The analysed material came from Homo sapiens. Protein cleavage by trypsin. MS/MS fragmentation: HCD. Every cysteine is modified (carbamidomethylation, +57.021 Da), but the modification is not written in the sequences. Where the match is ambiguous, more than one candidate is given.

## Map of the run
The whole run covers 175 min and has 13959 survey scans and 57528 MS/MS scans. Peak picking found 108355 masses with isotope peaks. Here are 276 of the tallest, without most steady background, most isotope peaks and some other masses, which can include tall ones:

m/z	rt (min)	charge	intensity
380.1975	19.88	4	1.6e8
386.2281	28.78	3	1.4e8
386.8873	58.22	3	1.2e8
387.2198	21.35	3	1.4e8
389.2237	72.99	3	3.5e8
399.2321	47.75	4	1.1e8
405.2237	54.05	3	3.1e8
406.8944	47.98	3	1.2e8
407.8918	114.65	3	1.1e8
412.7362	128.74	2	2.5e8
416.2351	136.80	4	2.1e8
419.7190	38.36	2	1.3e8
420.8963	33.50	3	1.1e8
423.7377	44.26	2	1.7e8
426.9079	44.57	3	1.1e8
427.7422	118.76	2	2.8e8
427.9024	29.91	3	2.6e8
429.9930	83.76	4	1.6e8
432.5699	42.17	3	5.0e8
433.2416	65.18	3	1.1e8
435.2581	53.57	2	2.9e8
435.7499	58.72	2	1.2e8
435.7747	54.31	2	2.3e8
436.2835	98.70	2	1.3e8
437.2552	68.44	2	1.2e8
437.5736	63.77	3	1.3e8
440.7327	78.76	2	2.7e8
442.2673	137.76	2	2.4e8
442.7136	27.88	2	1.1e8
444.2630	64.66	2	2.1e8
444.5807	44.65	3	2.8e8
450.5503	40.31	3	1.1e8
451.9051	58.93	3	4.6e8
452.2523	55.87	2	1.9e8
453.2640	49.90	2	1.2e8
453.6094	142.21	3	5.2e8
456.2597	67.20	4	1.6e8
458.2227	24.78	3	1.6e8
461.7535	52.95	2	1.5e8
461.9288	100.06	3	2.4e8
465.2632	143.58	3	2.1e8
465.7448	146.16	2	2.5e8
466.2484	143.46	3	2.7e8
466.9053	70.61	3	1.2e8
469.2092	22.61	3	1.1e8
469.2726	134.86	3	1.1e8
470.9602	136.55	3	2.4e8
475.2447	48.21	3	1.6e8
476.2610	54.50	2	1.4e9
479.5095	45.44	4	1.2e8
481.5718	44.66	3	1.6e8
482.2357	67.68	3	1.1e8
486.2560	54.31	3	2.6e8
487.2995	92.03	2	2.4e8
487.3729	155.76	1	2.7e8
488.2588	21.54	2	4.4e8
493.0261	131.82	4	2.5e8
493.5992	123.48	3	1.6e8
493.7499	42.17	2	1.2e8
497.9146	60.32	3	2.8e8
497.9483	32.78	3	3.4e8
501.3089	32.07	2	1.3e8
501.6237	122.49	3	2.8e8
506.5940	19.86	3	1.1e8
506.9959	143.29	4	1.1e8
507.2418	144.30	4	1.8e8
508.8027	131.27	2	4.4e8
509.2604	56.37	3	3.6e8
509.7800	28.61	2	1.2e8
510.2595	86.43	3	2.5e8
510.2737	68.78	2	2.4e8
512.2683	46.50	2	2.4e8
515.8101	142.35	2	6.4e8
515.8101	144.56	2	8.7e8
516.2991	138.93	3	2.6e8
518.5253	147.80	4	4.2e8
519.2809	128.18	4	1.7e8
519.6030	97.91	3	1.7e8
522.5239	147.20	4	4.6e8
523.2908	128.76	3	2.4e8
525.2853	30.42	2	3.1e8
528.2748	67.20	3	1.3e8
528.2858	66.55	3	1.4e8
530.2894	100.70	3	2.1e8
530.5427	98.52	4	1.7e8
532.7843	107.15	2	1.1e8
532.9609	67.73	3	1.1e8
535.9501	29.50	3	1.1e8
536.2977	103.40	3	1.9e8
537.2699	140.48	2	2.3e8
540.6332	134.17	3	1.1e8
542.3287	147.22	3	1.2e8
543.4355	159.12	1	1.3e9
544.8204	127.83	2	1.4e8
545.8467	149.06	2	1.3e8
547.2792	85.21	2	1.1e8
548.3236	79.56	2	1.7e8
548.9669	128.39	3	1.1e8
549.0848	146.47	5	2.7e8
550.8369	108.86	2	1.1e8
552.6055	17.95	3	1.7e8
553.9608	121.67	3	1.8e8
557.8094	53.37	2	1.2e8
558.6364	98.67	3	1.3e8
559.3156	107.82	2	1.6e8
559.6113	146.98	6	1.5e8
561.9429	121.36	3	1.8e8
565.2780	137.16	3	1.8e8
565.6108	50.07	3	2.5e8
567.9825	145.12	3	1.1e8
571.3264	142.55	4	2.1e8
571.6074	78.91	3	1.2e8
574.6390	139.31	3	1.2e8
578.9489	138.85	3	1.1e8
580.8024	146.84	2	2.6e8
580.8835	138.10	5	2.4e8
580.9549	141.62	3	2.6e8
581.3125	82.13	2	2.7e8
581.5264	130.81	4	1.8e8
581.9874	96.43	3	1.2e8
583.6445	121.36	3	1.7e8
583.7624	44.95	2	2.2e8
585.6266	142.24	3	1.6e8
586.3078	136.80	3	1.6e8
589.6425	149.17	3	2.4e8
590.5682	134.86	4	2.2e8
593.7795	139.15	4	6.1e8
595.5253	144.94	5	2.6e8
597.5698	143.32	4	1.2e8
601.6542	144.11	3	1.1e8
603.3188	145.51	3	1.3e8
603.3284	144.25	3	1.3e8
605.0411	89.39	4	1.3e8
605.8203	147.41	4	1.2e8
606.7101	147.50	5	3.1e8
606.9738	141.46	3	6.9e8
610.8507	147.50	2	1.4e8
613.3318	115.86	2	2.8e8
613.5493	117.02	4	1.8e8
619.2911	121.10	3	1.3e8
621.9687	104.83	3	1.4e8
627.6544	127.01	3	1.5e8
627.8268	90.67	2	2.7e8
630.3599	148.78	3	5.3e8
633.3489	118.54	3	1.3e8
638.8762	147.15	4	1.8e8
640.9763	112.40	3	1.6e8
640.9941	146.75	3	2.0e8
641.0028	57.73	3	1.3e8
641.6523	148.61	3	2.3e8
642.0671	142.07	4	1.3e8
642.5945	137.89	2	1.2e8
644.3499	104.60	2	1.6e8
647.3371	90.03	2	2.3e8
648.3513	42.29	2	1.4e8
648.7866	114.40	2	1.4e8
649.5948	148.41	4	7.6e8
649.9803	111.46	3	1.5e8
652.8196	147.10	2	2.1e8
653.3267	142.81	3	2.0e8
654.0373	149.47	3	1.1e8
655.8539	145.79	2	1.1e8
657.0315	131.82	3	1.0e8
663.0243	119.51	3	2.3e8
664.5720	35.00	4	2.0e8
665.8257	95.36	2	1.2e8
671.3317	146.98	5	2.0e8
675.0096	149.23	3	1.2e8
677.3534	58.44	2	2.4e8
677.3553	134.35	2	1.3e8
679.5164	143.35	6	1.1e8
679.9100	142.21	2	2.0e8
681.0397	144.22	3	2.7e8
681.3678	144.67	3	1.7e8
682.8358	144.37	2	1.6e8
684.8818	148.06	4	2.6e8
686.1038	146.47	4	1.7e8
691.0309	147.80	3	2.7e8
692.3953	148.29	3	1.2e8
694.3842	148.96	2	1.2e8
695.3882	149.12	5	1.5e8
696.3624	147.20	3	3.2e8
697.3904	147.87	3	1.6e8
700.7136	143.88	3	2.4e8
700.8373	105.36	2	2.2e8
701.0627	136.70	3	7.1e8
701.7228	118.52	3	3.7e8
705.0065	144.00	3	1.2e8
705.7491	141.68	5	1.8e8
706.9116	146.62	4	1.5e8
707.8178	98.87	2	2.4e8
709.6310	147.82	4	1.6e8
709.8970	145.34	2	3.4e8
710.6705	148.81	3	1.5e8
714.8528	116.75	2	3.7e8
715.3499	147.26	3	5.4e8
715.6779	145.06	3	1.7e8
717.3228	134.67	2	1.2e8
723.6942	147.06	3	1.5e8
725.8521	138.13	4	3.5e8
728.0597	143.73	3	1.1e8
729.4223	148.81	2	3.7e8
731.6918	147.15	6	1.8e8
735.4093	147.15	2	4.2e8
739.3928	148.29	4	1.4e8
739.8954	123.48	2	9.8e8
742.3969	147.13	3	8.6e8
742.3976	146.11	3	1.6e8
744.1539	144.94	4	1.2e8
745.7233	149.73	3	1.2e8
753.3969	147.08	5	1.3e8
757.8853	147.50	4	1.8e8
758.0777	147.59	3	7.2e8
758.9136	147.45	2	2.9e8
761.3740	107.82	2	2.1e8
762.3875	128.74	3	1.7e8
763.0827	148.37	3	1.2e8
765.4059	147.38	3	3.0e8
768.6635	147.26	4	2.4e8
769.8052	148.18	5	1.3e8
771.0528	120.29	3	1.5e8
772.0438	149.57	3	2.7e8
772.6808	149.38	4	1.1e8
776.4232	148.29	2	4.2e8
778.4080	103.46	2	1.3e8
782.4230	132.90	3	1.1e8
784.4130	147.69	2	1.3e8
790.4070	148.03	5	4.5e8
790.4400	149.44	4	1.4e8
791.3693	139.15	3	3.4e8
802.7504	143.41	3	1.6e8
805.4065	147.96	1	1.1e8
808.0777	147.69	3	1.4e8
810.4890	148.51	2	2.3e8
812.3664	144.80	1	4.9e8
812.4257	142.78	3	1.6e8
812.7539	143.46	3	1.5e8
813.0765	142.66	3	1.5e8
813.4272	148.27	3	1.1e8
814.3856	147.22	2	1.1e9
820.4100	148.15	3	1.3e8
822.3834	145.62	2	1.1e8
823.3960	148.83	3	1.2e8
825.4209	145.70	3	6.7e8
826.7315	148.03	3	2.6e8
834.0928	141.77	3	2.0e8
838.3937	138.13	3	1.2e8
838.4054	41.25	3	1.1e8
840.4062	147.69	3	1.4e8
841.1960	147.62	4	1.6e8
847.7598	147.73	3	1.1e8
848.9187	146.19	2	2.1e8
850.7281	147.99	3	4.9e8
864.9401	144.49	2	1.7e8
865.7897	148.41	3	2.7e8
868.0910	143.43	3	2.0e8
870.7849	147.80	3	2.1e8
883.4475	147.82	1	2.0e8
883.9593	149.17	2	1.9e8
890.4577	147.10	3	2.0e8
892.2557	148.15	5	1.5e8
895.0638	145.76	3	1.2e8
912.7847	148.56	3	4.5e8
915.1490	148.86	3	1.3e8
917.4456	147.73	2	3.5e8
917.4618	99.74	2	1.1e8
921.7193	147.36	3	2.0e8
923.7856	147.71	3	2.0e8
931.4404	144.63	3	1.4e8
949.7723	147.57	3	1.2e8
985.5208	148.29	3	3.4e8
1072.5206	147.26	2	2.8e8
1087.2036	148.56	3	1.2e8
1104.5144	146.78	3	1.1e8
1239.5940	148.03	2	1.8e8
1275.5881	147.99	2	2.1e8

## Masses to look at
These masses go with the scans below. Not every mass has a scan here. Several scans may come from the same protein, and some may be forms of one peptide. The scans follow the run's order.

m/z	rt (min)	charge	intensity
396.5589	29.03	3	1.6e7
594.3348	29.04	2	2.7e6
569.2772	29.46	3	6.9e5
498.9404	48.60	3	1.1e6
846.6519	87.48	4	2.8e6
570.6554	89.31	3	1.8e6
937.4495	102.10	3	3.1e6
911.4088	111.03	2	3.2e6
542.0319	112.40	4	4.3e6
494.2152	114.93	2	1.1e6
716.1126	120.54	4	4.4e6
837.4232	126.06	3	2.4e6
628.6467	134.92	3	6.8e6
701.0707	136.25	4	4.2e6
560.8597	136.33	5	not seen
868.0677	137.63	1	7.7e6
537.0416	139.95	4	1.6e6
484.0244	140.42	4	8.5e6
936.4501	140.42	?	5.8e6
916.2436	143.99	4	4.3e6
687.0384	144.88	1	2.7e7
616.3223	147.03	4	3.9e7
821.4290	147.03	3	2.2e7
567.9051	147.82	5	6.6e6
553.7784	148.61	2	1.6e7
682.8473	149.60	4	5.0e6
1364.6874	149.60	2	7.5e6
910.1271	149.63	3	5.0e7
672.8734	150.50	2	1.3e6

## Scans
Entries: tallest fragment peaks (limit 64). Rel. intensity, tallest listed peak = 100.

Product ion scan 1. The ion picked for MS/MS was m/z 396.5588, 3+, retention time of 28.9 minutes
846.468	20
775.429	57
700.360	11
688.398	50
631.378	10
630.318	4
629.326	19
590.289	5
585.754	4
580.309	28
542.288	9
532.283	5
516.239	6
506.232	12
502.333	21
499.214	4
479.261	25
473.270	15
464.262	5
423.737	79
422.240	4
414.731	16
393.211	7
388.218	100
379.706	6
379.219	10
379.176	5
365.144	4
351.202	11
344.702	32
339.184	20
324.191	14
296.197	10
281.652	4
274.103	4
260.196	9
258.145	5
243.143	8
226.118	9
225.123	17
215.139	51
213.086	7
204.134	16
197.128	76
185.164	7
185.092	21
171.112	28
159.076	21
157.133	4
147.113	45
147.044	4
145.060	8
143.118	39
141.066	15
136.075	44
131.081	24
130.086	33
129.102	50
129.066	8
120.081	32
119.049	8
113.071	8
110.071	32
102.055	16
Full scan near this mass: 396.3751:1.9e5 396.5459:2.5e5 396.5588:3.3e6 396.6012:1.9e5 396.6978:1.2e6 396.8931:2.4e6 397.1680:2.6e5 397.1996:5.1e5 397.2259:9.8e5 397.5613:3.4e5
Sequence: ELVASGENKIK
Confidence in the match: confident, 99%
Protein: Glutaminase kidney isoform, mitochondrial (GLS, O94925)
Identified fragments:
ion	m/z
y1	147.113
y2	260.196
y4	502.333
y5	631.378
y6	688.398
y6++	344.702
y7	775.429
y7++	388.218
y8	846.468
y8++	423.737
y9++	473.270
y1-H2O	129.102
y1-NH3	130.086
y7-NH3++	379.706
y8-H2O++	414.731
y9-H2O++	464.262
b2-H2O	225.123
b3-H2O	324.191
a1	102.055
a2	215.139
int. AS-CO	131.081
int. AS-H2O	141.066
int. VA-CO	143.118
int. SG	145.060
int. AS	159.076
int. VA	171.112
int. NK	243.143
int. VAS	258.145
int. SGE	274.103

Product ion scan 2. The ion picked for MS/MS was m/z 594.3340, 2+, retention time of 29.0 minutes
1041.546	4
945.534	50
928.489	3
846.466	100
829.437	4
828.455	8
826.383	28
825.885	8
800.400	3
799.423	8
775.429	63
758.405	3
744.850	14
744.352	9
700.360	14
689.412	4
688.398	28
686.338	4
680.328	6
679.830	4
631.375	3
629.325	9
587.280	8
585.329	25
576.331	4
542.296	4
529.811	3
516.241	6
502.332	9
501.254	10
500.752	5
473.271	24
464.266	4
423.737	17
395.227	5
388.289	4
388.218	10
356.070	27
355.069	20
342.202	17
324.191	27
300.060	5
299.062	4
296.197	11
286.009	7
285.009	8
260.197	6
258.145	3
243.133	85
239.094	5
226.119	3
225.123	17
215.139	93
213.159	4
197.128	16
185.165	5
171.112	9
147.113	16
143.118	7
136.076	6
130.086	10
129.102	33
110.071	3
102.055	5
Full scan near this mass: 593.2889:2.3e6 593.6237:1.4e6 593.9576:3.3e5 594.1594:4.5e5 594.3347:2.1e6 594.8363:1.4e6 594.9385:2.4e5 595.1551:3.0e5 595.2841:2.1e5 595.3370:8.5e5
The same neutral mass as scan 1, at another charge and at about the same time. The peaks in common include scan 1's y4, y5, y6, y7, y7++, y8, y8++ and y9++.
Sequence: ELVASGENKIK
Confidence in the match: confident, 99%
Protein: Glutaminase kidney isoform, mitochondrial (GLS, O94925)
Identified fragments:
ion	m/z
y1	147.113
y2	260.197
y3	388.289
y4	502.332
y5	631.375
y6	688.398
y7	775.429
y7++	388.218
y8	846.466
y8++	423.737
y9	945.534
y9++	473.271
y10++	529.811
b2	243.133
b3	342.202
b7	686.338
b10	1041.546
y1-H2O	129.102
y1-NH3	130.086
y7-NH3	758.405
y8-H2O	828.455
y8-NH3	829.437
y9-H2O++	464.266
b2-H2O	225.123
b3-H2O	324.191
b4-H2O	395.227
a1	102.055
a2	215.139
p-H2O++	585.329
int. VA-CO	143.118
int. VA	171.112
int. LV-CO	185.165
int. LV	213.159
int. VAS	258.145

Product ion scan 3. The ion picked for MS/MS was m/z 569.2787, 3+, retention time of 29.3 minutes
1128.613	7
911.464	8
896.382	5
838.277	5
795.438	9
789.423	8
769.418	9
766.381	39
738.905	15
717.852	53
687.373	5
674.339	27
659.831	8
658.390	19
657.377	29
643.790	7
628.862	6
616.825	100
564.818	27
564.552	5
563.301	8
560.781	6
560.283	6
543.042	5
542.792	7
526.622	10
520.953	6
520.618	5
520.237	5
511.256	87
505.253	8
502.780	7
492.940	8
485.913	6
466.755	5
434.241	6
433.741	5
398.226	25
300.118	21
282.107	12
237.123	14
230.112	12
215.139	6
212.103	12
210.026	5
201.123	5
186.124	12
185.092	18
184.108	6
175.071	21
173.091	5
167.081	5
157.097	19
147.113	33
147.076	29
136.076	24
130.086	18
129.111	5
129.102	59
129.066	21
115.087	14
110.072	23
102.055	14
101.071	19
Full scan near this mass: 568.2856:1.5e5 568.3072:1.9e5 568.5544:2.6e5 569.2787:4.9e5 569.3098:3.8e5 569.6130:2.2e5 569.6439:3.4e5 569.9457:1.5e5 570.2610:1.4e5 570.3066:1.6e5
Sequence: SSPSDPMTTSRANQVK
Confidence in the match: fairly confident, 90%
Protein: RNA-binding protein Nova-1 (NOVA1, P51513)
Identified fragments:
ion	m/z
y1	147.113
y9++	502.780
y11++	616.825
y12++	674.339
y13++	717.852
y14++	766.381
y14+++	511.256
b2	175.071
y1-H2O	129.102
y1-NH3	130.086
a2	147.076
int. PSD-H2O	282.107
int. PSD	300.118
immonium Q	101.071

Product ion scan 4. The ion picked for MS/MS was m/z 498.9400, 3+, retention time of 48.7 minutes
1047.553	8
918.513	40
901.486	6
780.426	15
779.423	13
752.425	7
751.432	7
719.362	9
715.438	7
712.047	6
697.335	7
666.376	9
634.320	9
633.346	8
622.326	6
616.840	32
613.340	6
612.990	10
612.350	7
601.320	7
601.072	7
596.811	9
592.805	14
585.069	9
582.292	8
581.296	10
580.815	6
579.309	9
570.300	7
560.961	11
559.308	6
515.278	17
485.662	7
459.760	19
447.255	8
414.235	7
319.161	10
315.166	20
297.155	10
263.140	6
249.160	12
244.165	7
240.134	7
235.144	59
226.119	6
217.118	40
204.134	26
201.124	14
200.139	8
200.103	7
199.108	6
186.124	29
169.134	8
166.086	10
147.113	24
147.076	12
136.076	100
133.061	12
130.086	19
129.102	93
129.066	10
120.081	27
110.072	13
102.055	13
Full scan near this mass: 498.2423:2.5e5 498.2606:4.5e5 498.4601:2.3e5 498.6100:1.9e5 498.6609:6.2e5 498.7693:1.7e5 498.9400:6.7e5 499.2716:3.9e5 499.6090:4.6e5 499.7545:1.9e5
Sequence: YVGKEPSGLRFNK
Confidence in the match: fairly confident, 90%
Protein: Glutaminase kidney isoform, mitochondrial (GLS, O94925)
Identified fragments:
ion	m/z
y1	147.113
y8	918.513
y8++	459.760
y9	1047.553
y11++	616.840
y12++	666.376
b2	263.140
y1-H2O	129.102
y1-NH3	130.086
y8-NH3	901.486
y9-H2O++	515.278
a2	235.144
int. GKE-H2O	297.155
int. GKE	315.166
int. VGKE	414.235
immonium E	102.055
immonium F	120.081
immonium Y	136.076

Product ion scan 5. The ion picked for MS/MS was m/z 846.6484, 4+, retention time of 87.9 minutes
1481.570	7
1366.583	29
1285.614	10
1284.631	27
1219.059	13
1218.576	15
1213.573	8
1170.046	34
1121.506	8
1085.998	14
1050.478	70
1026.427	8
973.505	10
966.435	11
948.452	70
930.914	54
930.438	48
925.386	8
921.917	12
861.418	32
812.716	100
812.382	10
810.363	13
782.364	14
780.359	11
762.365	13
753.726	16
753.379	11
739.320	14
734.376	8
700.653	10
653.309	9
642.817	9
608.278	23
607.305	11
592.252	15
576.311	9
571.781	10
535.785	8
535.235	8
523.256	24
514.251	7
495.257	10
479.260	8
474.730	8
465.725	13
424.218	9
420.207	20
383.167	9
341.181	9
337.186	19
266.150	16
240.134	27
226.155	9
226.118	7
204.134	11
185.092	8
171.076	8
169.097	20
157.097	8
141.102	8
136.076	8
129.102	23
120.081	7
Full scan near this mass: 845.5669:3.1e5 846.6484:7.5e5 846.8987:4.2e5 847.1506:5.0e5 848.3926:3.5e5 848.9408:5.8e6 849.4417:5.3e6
Sequence: GSTHPQPGVSPPAAPAAPGPKDGPGETDAFGN(+0.98)SEGK
Confidence in the match: confident, 98%
Protein: Glutaminase kidney isoform, mitochondrial (GLS, O94925)
Identified fragments:
ion	m/z
y2	204.134
y4	420.207
y5	535.235
y6	592.252
y7	739.320
y8	810.363
y9	925.386
y10	1026.427
y14	1366.583
y19++	930.914
y20++	966.435
y22++	1050.478
y22+++	700.653
y23++	1085.998
y24++	1121.506
y25++	1170.046
y25+++	780.359
y26++	1218.576
y26+++	812.716
b4	383.167
b6	608.278
b9	861.418
b10	948.452
b10++	474.730
b11++	523.256
b12++	571.781
b13++	607.305
b14	1284.631
b14++	642.817
y1-H2O	129.102
y19-H2O++	921.917
b10-H2O	930.438
b10-H2O++	465.725
b11-H2O++	514.251
b17-H2O++	753.379
int. PA-CO	141.102
int. GV	157.097
int. PA	169.097
int. SP	185.092
int. PQ	226.118
int. PK	226.155
int. PAA	240.134
int. PPA	266.150
int. PPAA	337.186
int. PKD	341.181
int. PQPGV	479.260
int. PGPKD	495.257
immonium F	120.081

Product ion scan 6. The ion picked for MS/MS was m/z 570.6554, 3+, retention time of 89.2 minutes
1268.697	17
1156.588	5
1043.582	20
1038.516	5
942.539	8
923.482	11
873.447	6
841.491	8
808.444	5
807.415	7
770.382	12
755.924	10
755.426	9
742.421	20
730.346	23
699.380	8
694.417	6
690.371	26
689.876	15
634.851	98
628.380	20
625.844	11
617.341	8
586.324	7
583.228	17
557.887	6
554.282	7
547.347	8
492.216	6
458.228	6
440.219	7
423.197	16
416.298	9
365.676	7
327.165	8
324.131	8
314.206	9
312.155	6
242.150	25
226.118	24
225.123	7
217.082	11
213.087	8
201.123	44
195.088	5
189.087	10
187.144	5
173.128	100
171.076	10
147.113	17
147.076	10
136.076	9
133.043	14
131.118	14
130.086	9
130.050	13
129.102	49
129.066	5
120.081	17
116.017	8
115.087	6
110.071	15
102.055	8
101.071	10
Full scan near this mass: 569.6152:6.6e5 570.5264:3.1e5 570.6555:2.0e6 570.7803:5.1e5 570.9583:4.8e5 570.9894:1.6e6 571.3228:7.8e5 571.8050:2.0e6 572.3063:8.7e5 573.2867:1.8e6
Sequence: SILQPQTTVNPDRIK
Confidence in the match: confident, 99%
Protein: RNA-binding protein Nova-1 (NOVA1, P51513)
Identified fragments:
ion	m/z
y1	147.113
y3	416.298
y5	628.380
y6	742.421
y7	841.491
y8	942.539
y9	1043.582
y10++	586.324
y11	1268.697
y11++	634.851
y13++	755.426
b2	201.123
b3	314.206
y1-H2O	129.102
y1-NH3	130.086
y11-H2O++	625.844
y12-H2O++	689.876
y12-NH3++	690.371
a2	173.128
int. PD	213.087
int. QP	226.118
int. LQ	242.150
int. PQT	327.165
immonium Q	101.071
y13++ 13C	755.924

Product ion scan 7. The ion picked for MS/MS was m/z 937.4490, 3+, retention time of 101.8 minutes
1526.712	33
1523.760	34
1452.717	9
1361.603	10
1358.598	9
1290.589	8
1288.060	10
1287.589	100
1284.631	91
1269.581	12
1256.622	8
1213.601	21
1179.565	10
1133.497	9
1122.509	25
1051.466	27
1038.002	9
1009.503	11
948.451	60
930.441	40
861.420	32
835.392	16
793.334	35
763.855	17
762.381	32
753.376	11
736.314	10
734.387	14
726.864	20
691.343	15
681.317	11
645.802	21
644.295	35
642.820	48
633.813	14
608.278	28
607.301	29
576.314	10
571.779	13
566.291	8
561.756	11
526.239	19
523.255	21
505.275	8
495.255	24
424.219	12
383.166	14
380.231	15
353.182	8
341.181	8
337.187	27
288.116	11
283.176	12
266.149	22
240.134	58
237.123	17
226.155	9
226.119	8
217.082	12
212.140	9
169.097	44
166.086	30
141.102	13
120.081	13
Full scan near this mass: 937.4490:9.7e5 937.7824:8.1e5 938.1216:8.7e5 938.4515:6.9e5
Compared with scan 5, this peptide measures about 573.24 Da lighter. The peaks in common include scan 5's b6, b9, b10, b11++, b12++, b13++, b14 and b14++. Moved by the same mass, divided by the ion's charge: scan 5's y7 to 166.086 (y1 here), y8 to 237.123 (y2 here), y14 to 793.334 (y8 here), y19++ to 644.295 (y13++ here), y22++ to 763.855 (y16++ here).
Sequence: GSTHPQPGVSPPAAPAAPGPKDGPGETDAF
Confidence in the match: confident, 99%
Protein: Glutaminase kidney isoform, mitochondrial (GLS, O94925)
Identified fragments:
ion	m/z
y1	166.086
y2	237.123
y7	736.314
y8	793.334
y11	1133.497
y13	1287.589
y13++	644.295
y16	1526.712
y16++	763.855
b4	383.166
b6	608.278
b9	861.420
b10	948.451
b11++	523.255
b12++	571.779
b13	1213.601
b13++	607.301
b14	1284.631
b14++	642.820
b15++	691.343
b16	1452.717
b16++	726.864
b17	1523.760
b17++	762.381
b22++	1009.503
b26++	1179.565
y13-H2O	1269.581
b10-H2O	930.441
b14-H2O++	633.813
b17-H2O++	753.376
int. PA-CO	141.102
int. PA	169.097
int. TD	217.082
int. PQ	226.119
int. PK	226.155
int. PAA	240.134
int. PPA	266.149
int. GPK	283.176
int. PPAA	337.187
int. PKD	341.181
int. SPPA	353.182
int. PGPK	380.231
int. PGPKD	495.255
int. PPAAPA	505.275
int. PQPGVS	566.291
immonium F	120.081

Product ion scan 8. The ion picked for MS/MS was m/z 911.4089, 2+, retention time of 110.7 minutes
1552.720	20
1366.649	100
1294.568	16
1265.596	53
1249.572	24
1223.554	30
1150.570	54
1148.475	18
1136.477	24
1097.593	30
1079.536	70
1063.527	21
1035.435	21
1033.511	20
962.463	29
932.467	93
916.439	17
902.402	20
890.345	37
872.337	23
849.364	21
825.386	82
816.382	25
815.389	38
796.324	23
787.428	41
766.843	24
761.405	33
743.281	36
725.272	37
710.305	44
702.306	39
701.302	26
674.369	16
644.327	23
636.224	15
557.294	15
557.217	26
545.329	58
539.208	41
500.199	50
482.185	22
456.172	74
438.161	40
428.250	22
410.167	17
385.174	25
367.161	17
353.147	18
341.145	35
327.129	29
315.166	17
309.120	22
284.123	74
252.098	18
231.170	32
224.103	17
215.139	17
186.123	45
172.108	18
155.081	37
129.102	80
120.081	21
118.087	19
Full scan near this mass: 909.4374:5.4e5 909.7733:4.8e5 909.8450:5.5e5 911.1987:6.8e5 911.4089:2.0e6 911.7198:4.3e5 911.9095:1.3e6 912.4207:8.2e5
Sequence: DGPGETDAFGNSEGKELV
Confidence in the match: confident, 99%
Protein: Glutaminase kidney isoform, mitochondrial (GLS, O94925)
Identified fragments:
ion	m/z
y1	118.087
y2	231.170
y5	545.329
y6	674.369
y7	761.405
y9	932.467
y10	1079.536
y11	1150.570
y12	1265.596
y13	1366.649
y15	1552.720
y16++	825.386
b4	327.129
b5	456.172
b6	557.217
b8	743.281
b9	890.345
b16++	796.324
y16-H2O++	816.382
b3-H2O	252.098
b4-H2O	309.120
b5-H2O	438.161
b6-H2O	539.208
b8-H2O	725.272
b9-H2O	872.337
p-H2O++	902.402
int. GP	155.081
int. GK	186.123
int. PGE	284.123
int. EGK	315.166
int. GPGE	341.145
int. PGET	385.174
int. GKEL	428.250
int. PGETD	500.199
immonium F	120.081

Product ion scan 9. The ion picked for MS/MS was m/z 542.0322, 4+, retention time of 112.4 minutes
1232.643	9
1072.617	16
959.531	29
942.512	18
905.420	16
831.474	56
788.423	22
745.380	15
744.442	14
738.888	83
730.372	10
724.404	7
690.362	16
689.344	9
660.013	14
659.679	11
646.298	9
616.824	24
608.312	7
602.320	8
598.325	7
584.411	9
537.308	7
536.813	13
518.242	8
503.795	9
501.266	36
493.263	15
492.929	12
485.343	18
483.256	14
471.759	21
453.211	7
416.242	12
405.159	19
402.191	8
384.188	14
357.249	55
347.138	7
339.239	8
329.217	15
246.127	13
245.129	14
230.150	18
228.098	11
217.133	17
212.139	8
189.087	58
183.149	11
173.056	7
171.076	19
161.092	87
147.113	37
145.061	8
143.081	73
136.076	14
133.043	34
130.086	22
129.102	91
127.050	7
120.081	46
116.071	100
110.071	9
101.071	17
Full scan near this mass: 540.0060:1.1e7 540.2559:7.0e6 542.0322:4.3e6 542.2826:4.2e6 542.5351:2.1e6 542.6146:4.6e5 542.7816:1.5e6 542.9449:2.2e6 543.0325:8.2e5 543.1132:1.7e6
Sequence: STGDTKVPFCLQSCVKPLK
Confidence in the match: confident, 99%
Protein: Glutaminase kidney isoform, mitochondrial (GLS, O94925)
Identified fragments:
ion	m/z
y1	147.113
y3	357.249
y4	485.343
y5	584.411
y6	744.442
y7	831.474
y7++	416.242
y8	959.531
y9	1072.617
y9++	536.813
y10	1232.643
y10++	616.824
y11++	690.362
y12++	738.888
y12+++	492.929
y13++	788.423
y17+++	659.679
b2	189.087
b7	689.344
y1-H2O	129.102
y1-NH3	130.086
y3-H2O	339.239
y8-NH3	942.512
y8-NH3++	471.759
y10-NH3++	608.312
y12-NH3++	730.372
b2-H2O	171.076
b3-H2O	228.098
a2	161.092
int. GD-CO	145.061
int. GD	173.056
int. TK-H2O	212.139
int. PF-CO	217.133
int. TK	230.150
int. PF	245.129
int. TKV	329.217
int. SCV	347.138
int. PFC	405.159
int. PFCL	518.242
int. PFCLQ	646.298
immonium Q	101.071
immonium F	120.081
immonium C(cam)	133.043
y12+++ 13C	493.263
y17+++ 13C	660.013

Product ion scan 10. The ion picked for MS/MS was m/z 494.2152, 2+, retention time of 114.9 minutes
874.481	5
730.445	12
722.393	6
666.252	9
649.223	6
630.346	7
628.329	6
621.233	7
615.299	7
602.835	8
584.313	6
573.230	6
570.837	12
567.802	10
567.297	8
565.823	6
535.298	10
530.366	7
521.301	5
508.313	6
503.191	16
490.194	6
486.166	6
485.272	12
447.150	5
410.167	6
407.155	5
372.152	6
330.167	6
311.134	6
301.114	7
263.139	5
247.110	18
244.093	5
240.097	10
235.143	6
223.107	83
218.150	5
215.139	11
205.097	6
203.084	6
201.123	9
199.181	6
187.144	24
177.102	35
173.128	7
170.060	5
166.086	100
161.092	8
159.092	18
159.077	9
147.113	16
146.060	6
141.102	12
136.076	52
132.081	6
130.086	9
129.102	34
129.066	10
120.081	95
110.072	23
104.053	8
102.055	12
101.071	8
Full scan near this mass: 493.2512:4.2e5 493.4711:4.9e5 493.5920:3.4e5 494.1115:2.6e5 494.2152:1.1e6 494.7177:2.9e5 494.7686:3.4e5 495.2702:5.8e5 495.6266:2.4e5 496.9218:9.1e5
Sequence: MAGNEYVGF
Confidence in the match: confident, 99%
Protein: Glutaminase kidney isoform, mitochondrial (GLS, O94925)
Identified fragments:
ion	m/z
y1	166.086
y2	223.107
b2	203.084
b5	503.191
b6	666.252
y2-H2O	205.097
b5-NH3	486.166
b6-NH3	649.223
int. AG-CO	101.071
int. AG	129.066
int. YV-CO	235.143
int. NE	244.093
int. YV	263.139
int. GNE	301.114
int. AGNE	372.152
int. NEY	407.155
immonium E	102.055
immonium M	104.053
immonium F	120.081
immonium Y	136.076

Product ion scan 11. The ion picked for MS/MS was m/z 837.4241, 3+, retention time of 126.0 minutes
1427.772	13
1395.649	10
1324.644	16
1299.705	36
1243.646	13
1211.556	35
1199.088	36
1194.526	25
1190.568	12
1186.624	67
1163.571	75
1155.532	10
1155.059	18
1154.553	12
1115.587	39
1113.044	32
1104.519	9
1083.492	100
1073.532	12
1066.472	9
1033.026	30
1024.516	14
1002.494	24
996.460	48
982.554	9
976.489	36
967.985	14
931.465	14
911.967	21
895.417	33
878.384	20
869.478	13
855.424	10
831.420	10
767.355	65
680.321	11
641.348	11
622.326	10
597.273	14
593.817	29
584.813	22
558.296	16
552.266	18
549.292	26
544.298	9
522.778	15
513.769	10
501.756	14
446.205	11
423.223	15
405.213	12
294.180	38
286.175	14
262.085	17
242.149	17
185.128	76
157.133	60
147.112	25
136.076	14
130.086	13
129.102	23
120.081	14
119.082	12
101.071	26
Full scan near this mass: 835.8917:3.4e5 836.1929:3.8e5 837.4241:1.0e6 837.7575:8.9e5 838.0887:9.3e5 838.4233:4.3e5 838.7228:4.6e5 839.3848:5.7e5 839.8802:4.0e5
Sequence: IATCLELRSAALQSTQSQEEFK
Confidence in the match: confident, 99%
Protein: Axin interactor, dorsalization-associated protein (AIDA, Q96BJ3)
Identified fragments:
ion	m/z
y1	147.112
y2	294.180
y3	423.223
y4	552.266
y5	680.321
y6	767.355
y7	895.417
y8	996.460
y9	1083.492
y10	1211.556
y11	1324.644
y15++	855.424
y16++	911.967
y17++	976.489
y18++	1033.026
y19++	1113.044
y20++	1163.571
y21++	1199.088
b2	185.128
b3	286.175
b4	446.205
b9++	522.778
b10	1115.587
b10++	558.296
b11	1186.624
b11++	593.817
b12	1299.705
b13	1427.772
y1-H2O	129.102
y1-NH3	130.086
y3-H2O	405.213
y7-NH3	878.384
y9-NH3	1066.472
y10-NH3	1194.526
y10-H2O++	597.273
y18-NH3++	1024.516
y20-H2O++	1154.553
y20-NH3++	1155.059
y21-NH3++	1190.568
b9-H2O++	513.769
b10-H2O++	549.292
b11-H2O++	584.813
b12-H2O++	641.348
a2	157.133
p-H2O+++	831.420
int. LQ	242.149
int. TC	262.085
immonium Q	101.071
immonium F	120.081

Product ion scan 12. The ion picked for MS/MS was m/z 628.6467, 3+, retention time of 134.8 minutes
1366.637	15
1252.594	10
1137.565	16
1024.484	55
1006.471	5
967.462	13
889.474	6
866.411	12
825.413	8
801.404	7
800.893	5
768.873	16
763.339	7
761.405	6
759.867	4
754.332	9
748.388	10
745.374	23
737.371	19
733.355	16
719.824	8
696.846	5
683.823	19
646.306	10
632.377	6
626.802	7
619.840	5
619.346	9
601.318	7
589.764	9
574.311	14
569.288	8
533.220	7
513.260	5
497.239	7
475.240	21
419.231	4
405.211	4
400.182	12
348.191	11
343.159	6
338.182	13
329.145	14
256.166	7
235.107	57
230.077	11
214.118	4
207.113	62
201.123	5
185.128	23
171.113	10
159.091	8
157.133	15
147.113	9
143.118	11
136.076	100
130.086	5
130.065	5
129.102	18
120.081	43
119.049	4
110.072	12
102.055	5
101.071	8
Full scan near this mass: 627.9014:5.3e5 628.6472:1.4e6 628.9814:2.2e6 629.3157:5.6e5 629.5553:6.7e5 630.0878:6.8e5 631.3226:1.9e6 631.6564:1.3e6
Sequence: YAIAVNDLGTEYVHRY
Confidence in the match: confident, 99%
Protein: Glutaminase kidney isoform, mitochondrial (GLS, O94925)
Identified fragments:
ion	m/z
y2	338.182
y3	475.240
y4	574.311
y5	737.371
y6	866.411
y7	967.462
y8	1024.484
y9	1137.565
y9++	569.288
y10	1252.594
y10++	626.802
y11	1366.637
y11++	683.823
y12++	733.355
y13++	768.873
y14++	825.413
b2	235.107
b3	348.191
b4	419.231
y8-H2O	1006.471
y13-H2O++	759.867
a2	207.113
int. AV-CO	143.118
int. AI-CO	157.133
int. AV	171.113
int. AI	185.128
int. VN	214.118
int. ND	230.077
int. AIA	256.166
int. VND	329.145
int. NDL	343.159
int. AVND	400.182
immonium E	102.055
immonium H	110.072
immonium Y	136.076

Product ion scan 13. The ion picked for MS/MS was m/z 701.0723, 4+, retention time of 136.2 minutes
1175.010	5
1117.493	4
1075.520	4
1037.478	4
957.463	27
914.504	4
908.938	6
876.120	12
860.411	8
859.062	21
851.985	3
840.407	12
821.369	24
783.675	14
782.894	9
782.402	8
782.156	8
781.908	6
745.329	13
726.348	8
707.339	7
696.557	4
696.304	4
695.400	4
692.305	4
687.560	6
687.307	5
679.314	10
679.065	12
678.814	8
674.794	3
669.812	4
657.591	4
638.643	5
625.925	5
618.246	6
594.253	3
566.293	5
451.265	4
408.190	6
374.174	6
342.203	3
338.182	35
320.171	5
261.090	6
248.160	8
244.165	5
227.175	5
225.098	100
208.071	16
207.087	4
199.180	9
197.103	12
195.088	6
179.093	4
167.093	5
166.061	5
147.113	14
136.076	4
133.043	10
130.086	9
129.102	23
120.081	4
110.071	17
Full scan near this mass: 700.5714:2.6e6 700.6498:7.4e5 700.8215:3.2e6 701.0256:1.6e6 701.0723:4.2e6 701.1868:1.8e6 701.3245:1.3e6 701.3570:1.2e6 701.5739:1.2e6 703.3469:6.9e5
Sequence: SHLLDCCPHDILAGTRMDLGECTK picked at isotope +2
Confidence in the match: confident, 99%
Protein: Putative RNA-binding protein Luc7-like 1 (LUC7L, Q9NQ29)
Identified fragments:
ion	m/z
y1	147.113
y2	248.160
y3	408.190
y5	594.253
y6	707.339
y12++	669.812
y13++	726.348
y14++	782.894
y15++	840.407
y16++	908.938
y17++	957.463
y17+++	638.643
y18++	1037.478
y19++	1117.493
y19+++	745.329
y20++	1175.010
y20+++	783.675
y21+++	821.369
y22+++	859.062
y23++++	678.814
b2	225.098
b3	338.182
b4	451.265
b5	566.293
b10++	618.246
b11++	674.794
y1-H2O	129.102
y1-NH3	130.086
b2-H2O	207.087
b3-H2O	320.171
a2	197.103
int. LL-CO	199.180
int. LL	227.175
int. LLD	342.203
immonium H	110.071
immonium C(cam)	133.043
y23++++ 13C	679.065
y23++++ 13C2	679.314

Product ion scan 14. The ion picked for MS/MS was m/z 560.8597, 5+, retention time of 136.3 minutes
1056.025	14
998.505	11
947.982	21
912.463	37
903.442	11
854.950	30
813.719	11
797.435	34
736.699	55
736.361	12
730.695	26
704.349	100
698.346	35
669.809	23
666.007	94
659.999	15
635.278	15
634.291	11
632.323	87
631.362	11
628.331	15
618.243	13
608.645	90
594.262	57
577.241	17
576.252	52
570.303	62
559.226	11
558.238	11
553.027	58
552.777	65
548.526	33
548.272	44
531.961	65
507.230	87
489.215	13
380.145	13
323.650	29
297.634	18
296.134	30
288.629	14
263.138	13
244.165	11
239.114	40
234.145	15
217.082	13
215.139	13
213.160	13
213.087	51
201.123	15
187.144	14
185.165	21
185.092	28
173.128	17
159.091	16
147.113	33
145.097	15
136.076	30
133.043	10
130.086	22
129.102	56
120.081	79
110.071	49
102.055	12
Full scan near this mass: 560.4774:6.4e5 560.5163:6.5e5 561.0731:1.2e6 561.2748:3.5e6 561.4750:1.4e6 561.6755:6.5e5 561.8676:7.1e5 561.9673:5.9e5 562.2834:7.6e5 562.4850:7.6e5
Sequence: SHLLDCCPHDILAGTRMDLGECTK picked at isotope +1
Confidence in the match: tentative, 60%
Protein: Putative RNA-binding protein Luc7-like 1 (LUC7L, Q9NQ29), if the peptide is right
Identified fragments:
ion	m/z
y1	147.113
y5	594.262
y5++	297.634
y11++	634.291
y12++	669.809
b10++	618.243
y1-H2O	129.102
y1-NH3	130.086
y5-H2O	576.252
y5-H2O++	288.629
b5-H2O	548.272
immonium E	102.055
immonium H	110.071
immonium C(cam)	133.043

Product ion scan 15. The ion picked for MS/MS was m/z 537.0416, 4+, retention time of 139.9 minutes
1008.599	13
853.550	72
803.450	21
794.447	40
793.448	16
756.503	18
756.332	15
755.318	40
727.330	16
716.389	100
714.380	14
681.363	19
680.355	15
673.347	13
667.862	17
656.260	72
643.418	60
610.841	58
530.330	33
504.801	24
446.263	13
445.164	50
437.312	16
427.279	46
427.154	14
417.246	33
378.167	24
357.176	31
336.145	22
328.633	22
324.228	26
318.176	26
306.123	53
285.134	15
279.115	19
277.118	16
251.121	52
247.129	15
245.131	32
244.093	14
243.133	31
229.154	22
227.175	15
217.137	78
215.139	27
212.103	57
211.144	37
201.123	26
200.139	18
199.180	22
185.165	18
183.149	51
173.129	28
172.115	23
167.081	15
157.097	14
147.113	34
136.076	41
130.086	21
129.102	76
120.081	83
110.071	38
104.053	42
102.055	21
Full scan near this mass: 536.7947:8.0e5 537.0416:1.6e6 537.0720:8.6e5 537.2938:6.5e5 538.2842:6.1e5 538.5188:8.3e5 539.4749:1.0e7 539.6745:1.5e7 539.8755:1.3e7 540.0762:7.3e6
Sequence: MILENIPNPDHEVNRILK
Confidence in the match: fairly confident, 90%
Protein: N-alpha-acetyltransferase 35, NatC auxiliary subunit (NAA35, Q5VZE5)
Identified fragments:
ion	m/z
y1	147.113
y5	643.418
y8	1008.599
y8++	504.801
y10++	610.841
y11++	667.862
y12++	716.389
b2	245.131
b6	714.380
y1-H2O	129.102
y1-NH3	130.086
a2	217.137
int. LEN	357.176
immonium E	102.055
immonium M	104.053
immonium H	110.071

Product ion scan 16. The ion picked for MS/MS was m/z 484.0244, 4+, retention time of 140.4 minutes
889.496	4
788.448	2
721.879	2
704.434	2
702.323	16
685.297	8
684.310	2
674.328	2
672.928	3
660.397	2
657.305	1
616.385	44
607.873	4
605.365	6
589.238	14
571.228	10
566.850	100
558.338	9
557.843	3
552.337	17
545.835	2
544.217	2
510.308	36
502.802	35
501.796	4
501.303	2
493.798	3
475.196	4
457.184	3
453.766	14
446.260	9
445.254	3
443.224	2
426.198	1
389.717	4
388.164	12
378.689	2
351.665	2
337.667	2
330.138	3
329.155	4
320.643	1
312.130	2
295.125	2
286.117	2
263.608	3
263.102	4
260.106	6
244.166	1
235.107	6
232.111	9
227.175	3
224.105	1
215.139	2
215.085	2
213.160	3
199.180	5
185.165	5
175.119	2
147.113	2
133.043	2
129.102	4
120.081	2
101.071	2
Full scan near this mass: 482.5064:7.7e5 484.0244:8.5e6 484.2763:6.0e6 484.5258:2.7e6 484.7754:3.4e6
Sequence: CVQSNIVLLTQAFRRK
Confidence in the match: confident, 99%
Protein: Glutaminase kidney isoform, mitochondrial (GLS, O94925)
Identified fragments:
ion	m/z
y1	147.113
y7++	453.766
y8++	510.308
y9++	566.850
y10++	616.385
y11++	672.928
b2	260.106
b3	388.164
b4	475.196
b5	589.238
b6	702.323
y1-H2O	129.102
y5-NH3	660.397
y6-NH3	788.448
y7-NH3	889.496
y7-NH3++	445.254
y8-H2O++	501.303
y8-NH3++	501.796
y9-H2O++	557.843
y9-NH3++	558.338
y10-NH3++	607.873
b4-H2O	457.184
b5-H2O	571.228
b6-H2O	684.310
b6-NH3	685.297
a1	133.043
a2	232.111
a6	674.328
int. IV-CO	185.165
int. LL-CO	199.180
int. IV	213.160
int. LT	215.139
int. LL	227.175
int. QSN-H2O	312.130
int. QSN	330.138
int. QSNI	443.224
immonium Q	101.071
immonium F	120.081

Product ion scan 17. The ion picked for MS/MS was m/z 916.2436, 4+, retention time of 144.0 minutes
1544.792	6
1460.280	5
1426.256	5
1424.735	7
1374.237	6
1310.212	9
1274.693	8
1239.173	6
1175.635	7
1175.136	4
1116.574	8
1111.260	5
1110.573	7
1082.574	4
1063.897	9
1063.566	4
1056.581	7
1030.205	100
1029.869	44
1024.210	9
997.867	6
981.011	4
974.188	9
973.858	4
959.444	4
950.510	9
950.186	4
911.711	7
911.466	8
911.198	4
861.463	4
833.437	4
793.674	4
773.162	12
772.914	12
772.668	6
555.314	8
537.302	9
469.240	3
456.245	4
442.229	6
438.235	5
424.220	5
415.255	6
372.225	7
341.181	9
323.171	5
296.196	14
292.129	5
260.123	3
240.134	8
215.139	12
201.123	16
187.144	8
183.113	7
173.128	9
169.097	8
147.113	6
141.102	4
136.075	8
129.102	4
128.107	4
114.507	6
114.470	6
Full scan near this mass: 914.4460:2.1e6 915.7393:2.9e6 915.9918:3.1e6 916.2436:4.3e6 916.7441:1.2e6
Sequence: VTITGTPAATQAAQYLITQRITYEQGVRAANPQK picked at isotope +2
Confidence in the match: fairly confident, 90%
Protein: RNA-binding protein Nova-1 (NOVA1, P51513)
Identified fragments:
ion	m/z
y1	147.113
y3	372.225
y20++	1175.136
y21++	1239.173
y22++	1274.693
y23++	1310.212
y24++	1374.237
y25++	1424.735
y25+++	950.186
y26++	1460.280
y26+++	973.858
y28+++	1029.869
y29+++	1063.566
y30+++	1082.574
b2	201.123
b4	415.255
y1-H2O	129.102
y4-NH3	469.240
b2-H2O	183.113
b3-H2O	296.196
b6-H2O	555.314
a2	173.128
int. PAA	240.134
int. TGT	260.123
int. TPAA	341.181
immonium Y	136.075
y26+++ 13C	974.188
y28+++ 13C	1030.205
y29+++ 13C	1063.897
y20++ 13C	1175.635

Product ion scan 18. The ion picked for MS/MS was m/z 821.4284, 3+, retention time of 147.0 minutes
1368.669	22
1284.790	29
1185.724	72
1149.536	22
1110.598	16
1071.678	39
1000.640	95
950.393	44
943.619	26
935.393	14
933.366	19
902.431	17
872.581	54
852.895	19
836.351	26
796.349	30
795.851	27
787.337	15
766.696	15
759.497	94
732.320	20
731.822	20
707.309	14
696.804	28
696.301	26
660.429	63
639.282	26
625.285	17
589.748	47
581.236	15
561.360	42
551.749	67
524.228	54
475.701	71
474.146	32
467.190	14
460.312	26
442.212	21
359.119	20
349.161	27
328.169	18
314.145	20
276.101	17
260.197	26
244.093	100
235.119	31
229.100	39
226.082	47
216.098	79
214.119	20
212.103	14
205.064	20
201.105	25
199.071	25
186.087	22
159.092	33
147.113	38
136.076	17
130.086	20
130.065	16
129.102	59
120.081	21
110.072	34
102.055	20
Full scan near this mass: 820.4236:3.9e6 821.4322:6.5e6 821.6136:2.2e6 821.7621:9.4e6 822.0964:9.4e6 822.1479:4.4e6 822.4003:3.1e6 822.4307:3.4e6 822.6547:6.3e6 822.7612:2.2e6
Sequence: NEDDKPHNPMVNAGAIVVTSLIK
Confidence in the match: confident, 99%
Protein: Glutaminase kidney isoform, mitochondrial (GLS, O94925)
Identified fragments:
ion	m/z
y1	147.113
y2	260.197
y4	460.312
y5	561.360
y6	660.429
y7	759.497
y8	872.581
y9	943.619
y10	1000.640
y11	1071.678
y12	1185.724
y13	1284.790
b2	244.093
b3	359.119
b4	474.146
b7	836.351
b8	950.393
b8++	475.701
b9++	524.228
b10++	589.748
b11++	639.282
b12++	696.301
b13++	731.822
b15++	795.851
y1-H2O	129.102
y1-NH3	130.086
b2-H2O	226.082
b8-NH3	933.366
b8-NH3++	467.190
b10-NH3++	581.236
b15-NH3++	787.337
a2	216.098
int. NA	186.087
int. PM-CO	201.105
int. NP	212.103
int. VN	214.119
int. PM	229.100
int. PH	235.119
int. NAGA	314.145
int. PMV	328.169
int. PHN	349.161
int. NPMV	442.212
immonium E	102.055
immonium H	110.072
b12++ 13C	696.804
b13++ 13C	732.320
b15++ 13C	796.349

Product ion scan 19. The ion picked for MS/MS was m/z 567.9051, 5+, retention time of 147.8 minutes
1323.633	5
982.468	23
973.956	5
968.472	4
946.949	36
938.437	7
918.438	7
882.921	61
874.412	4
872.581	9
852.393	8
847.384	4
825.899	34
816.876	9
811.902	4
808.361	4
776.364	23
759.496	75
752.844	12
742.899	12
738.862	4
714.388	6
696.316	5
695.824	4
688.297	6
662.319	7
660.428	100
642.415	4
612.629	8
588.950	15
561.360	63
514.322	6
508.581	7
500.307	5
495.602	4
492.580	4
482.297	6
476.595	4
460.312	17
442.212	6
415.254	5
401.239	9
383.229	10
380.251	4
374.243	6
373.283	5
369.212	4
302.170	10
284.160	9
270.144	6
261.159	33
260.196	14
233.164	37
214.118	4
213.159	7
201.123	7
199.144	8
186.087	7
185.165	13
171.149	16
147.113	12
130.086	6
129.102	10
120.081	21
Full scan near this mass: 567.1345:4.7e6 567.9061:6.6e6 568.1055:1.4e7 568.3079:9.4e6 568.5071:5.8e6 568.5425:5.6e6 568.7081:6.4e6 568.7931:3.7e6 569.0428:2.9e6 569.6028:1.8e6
Compared with scan 18, the neutral mass is about 373.23 Da heavier. Recurring here: scan 18's y1, y2, y4, y5, y6, y7 and y8. Shifted by that mass, divided by the ion's charge: scan 18's b4 to 847.384 (b7 here), b8 to 1323.633 (b11 here), b8++ to 662.319 (b11++ here), b10++ to 776.364 (b13++ here), b11++ to 825.899 (b14++ here).
Sequence: LFLNEDDKPHNPMVNAGAIVVTSLIK
Confidence in the match: confident, 99%
Protein: Glutaminase kidney isoform, mitochondrial (GLS, O94925)
Identified fragments:
ion	m/z
y1	147.113
y2	260.196
y3	373.283
y4	460.312
y5	561.360
y6	660.428
y7	759.496
y7++	380.251
y8	872.581
b2	261.159
b3	374.243
b7	847.384
b11	1323.633
b11++	662.319
b13++	776.364
b14++	825.899
b15++	882.921
b15+++	588.950
b16++	918.438
b16+++	612.629
b17++	946.949
b18++	982.468
y1-H2O	129.102
y1-NH3	130.086
y6-H2O	642.415
b15-NH3++	874.412
b17-NH3++	938.437
b18-NH3++	973.956
a2	233.164
int. VV-CO	171.149
int. IV-CO	185.165
int. NA	186.087
int. VV	199.144
int. VT	201.123
int. IV	213.159
int. VN	214.118
int. TSL-H2O	284.160
int. TSL	302.170
int. VTSL	401.239
int. TSLI	415.254
int. NPMV	442.212
immonium F	120.081

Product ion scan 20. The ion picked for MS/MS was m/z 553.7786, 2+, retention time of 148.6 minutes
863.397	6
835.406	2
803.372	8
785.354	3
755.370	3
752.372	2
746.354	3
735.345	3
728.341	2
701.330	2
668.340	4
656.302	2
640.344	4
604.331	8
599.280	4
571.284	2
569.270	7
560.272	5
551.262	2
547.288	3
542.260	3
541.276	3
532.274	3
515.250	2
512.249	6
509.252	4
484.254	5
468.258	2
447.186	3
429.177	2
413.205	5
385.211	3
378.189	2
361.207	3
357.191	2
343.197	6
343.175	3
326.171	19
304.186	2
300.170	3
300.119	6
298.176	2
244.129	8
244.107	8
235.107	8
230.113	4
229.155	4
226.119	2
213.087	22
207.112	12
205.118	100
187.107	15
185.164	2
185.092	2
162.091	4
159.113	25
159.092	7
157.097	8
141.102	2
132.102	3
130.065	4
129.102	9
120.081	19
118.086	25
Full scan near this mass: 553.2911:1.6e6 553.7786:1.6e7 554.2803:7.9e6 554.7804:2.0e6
Sequence: FSPDLWGVSV
Confidence in the match: confident, 99%
Protein: Glutaminase kidney isoform, mitochondrial (GLS, O94925)
Identified fragments:
ion	m/z
y1	118.086
y2	205.118
y3	304.186
y4	361.207
y5	547.288
b2	235.107
b4	447.186
b5	560.272
b6	746.354
b7	803.372
y2-H2O	187.107
y4-H2O	343.197
b4-H2O	429.177
b5-H2O	542.260
b6-H2O	728.341
b7-H2O	785.354
a2	207.112
a5	532.274
int. GV-CO	129.102
int. GV	157.097
int. SP	185.092
int. PD	213.087
int. GVS-H2O	226.119
int. WG	244.107
int. GVS	244.129
int. SPD	300.119
int. LW	300.170
int. PDL	326.171
int. WGV	343.175
int. LWG	357.191
int. SPDL	413.205
int. PDLW	512.249
int. PDLWG	569.270
int. PDLWGV	668.340
immonium F	120.081
immonium W	159.092

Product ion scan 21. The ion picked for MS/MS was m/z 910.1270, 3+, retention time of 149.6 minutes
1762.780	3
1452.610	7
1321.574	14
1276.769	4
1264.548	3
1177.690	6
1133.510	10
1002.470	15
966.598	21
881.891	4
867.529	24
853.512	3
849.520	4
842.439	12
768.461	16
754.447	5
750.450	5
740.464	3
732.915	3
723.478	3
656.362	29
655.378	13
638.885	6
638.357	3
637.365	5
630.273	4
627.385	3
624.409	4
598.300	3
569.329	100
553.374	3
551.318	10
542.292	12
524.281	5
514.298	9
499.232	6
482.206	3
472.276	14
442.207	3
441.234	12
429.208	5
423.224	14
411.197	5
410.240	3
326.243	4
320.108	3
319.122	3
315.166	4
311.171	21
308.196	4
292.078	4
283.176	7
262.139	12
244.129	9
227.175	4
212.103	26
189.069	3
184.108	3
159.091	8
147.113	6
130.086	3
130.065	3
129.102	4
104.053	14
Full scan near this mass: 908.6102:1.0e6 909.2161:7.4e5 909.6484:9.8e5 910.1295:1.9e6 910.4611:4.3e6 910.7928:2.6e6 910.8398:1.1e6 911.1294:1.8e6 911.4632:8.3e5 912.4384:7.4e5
Sequence: SGVAGGILLVVPNVMGMMCWSPPLDK
Confidence in the match: confident, 99%
Protein: Glutaminase kidney isoform, mitochondrial (GLS, O94925)
Identified fragments:
ion	m/z
y1	147.113
y2	262.139
y4	472.276
y5	569.329
y6	656.362
y7	842.439
y8	1002.470
y9	1133.510
y10	1264.548
y11	1321.574
y12	1452.610
y15	1762.780
y15++	881.891
b3	244.129
b4	315.166
b6	429.208
b7	542.292
b8	655.378
b9	768.461
b10	867.529
b11	966.598
b13	1177.690
b14	1276.769
y1-H2O	129.102
y1-NH3	130.086
y5-H2O	551.318
b6-H2O	411.197
b7-H2O	524.281
b8-H2O	637.365
b9-H2O	750.450
b10-H2O	849.520
a7	514.298
a8	627.385
a9	740.464
int. PN-CO	184.108
int. MG	189.069
int. PN	212.103
int. IL	227.175
int. MC	292.078
int. PPL	308.196
int. VPN	311.171
int. MGM	320.108
int. LLV	326.243
int. VVPN	410.240
int. PPLD	423.224
int. PNVMG	499.232
int. PNVMGM	630.273
immonium M	104.053
immonium W	159.091

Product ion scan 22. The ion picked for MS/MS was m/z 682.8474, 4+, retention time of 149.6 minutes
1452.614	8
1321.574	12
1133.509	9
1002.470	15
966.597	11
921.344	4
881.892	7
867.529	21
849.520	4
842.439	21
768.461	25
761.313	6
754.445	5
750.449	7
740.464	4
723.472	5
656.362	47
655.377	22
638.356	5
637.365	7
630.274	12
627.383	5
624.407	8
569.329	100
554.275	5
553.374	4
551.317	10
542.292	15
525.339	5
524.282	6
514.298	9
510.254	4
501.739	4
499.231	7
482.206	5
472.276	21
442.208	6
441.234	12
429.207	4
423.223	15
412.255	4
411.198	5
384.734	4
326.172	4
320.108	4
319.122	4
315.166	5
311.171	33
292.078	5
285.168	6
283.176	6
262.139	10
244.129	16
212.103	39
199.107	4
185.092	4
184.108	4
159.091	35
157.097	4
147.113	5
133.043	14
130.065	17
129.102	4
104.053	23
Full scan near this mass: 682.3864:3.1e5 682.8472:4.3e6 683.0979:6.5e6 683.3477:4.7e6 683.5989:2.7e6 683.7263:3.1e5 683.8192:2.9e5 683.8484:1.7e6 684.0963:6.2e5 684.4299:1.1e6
Same neutral mass as scan 21, at another charge and at about the same time. Shared peaks include scan 21's y5, y6, y7, y8, y9, y11, y12 and y15++.
Sequence: SGVAGGILLVVPNVMGMMCWSPPLDK
Confidence in the match: confident, 99%
Protein: Glutaminase kidney isoform, mitochondrial (GLS, O94925)
Identified fragments:
ion	m/z
y1	147.113
y2	262.139
y4	472.276
y5	569.329
y5++	285.168
y6	656.362
y7	842.439
y8	1002.470
y8++	501.739
y9	1133.509
y11	1321.574
y12	1452.614
y15++	881.892
b3	244.129
b4	315.166
b6	429.207
b7	542.292
b8	655.377
b9	768.461
b10	867.529
b11	966.597
y1-H2O	129.102
y5-H2O	551.317
y6-H2O	638.356
b6-H2O	411.198
b7-H2O	524.282
b8-H2O	637.365
b9-H2O	750.449
b10-H2O	849.520
a7	514.298
a8	627.383
a9	740.464
int. GV	157.097
int. PN-CO	184.108
int. SP	185.092
int. PN	212.103
int. MC	292.078
int. VPN	311.171
int. MGM	320.108
int. PLD	326.172
int. PPLD	423.223
int. PNVMG	499.231
int. PNVMGM	630.274
immonium M	104.053
immonium C(cam)	133.043
immonium W	159.091

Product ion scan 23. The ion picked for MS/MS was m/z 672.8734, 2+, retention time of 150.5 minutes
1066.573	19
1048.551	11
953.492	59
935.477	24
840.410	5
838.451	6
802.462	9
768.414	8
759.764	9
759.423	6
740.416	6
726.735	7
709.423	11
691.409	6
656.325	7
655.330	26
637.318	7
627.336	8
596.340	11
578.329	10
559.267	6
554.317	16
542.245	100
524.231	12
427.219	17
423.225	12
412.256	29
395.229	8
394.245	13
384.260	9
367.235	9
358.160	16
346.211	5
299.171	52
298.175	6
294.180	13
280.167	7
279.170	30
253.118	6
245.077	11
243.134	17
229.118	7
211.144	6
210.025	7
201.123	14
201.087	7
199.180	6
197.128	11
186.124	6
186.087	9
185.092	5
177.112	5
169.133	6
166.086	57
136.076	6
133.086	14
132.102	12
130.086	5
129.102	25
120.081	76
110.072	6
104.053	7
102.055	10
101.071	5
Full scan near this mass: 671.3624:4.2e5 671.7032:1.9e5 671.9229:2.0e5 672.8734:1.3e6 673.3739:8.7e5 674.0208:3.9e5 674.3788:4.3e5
Sequence: QGLLPSLEDLLF
Confidence in the match: confident, 99%
Protein: Glutaminase kidney isoform, mitochondrial (GLS, O94925)
Identified fragments:
ion	m/z
y1	166.086
y2	279.170
b2	186.087
b3	299.171
b4	412.256
b6	596.340
b7	709.423
b9	953.492
b10	1066.573
b4-H2O	394.245
b4-NH3	395.229
b6-H2O	578.329
b7-H2O	691.409
b9-H2O	935.477
a1	101.071
a4	384.260
int. PS	185.092
int. SL	201.123
int. LP	211.144
int. DL	229.118
int. LE	243.134
int. ED	245.077
int. LPS-H2O	280.167
int. LPS	298.175
int. LED	358.160
int. PSLE	427.219
int. PSLED	542.245
int. PSLEDL	655.330
immonium E	102.055
immonium F	120.081

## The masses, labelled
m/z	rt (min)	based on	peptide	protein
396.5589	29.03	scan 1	ELVASGENKIK	GLS
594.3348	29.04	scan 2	ELVASGENKIK	GLS
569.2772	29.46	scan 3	SSPSDPMTTSRANQVK	NOVA1
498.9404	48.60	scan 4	YVGKEPSGLRFNK	GLS
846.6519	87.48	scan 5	GSTHPQPGVSPPAAPAAPGPKDGPGETDAFGN(+0.98)SEGK	GLS
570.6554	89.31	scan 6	SILQPQTTVNPDRIK	NOVA1
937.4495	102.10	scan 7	GSTHPQPGVSPPAAPAAPGPKDGPGETDAF	GLS
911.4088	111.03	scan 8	DGPGETDAFGNSEGKELV	GLS
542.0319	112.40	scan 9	STGDTKVPFCLQSCVKPLK	GLS
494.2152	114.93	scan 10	MAGNEYVGF	GLS
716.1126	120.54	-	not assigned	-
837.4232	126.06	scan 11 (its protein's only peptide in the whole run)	IATCLELRSAALQSTQSQEEFK	AIDA (rests on one peptide)
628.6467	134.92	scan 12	YAIAVNDLGTEYVHRY	GLS
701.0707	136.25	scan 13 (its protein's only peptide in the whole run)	SHLLDCCPHDILAGTRMDLGECTK picked at isotope +2	LUC7L (rests on one peptide)
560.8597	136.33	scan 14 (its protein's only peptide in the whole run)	SHLLDCCPHDILAGTRMDLGECTK picked at isotope +1 (uncertain)	LUC7L, if the peptide is right (rests on one peptide)
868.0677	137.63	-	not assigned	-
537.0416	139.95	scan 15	MILENIPNPDHEVNRILK	NAA35
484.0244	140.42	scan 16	CVQSNIVLLTQAFRRK	GLS
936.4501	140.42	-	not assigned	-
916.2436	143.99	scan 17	VTITGTPAATQAAQYLITQRITYEQGVRAANPQK picked at isotope +2	NOVA1
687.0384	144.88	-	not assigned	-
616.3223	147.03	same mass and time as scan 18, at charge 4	NEDDKPHNPMVNAGAIVVTSLIK	GLS
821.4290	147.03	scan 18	NEDDKPHNPMVNAGAIVVTSLIK	GLS
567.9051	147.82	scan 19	LFLNEDDKPHNPMVNAGAIVVTSLIK	GLS
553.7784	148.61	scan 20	FSPDLWGVSV	GLS
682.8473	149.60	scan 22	SGVAGGILLVVPNVMGMMCWSPPLDK	GLS
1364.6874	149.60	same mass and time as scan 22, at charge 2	SGVAGGILLVVPNVMGMMCWSPPLDK	GLS
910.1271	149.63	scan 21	SGVAGGILLVVPNVMGMMCWSPPLDK	GLS
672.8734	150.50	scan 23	QGLLPSLEDLLF	GLS

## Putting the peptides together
- Scans 1, 2, 4, 5, 7, 8, 9, 10, 12, 16, 18, 19, 20, 21, 22 and 23: 14 peptides of Glutaminase kidney isoform, mitochondrial (GLS, O94925). These scans cover residues 86-144, 203-218, 256-265, 274-346, 365-373 and 482-507 of its 669 residues.
- Scans 3, 6 and 17: 3 peptides of RNA-binding protein Nova-1 (NOVA1, P51513). These scans cover residues 134-148, 160-175 and 472-505 of its 507 residues.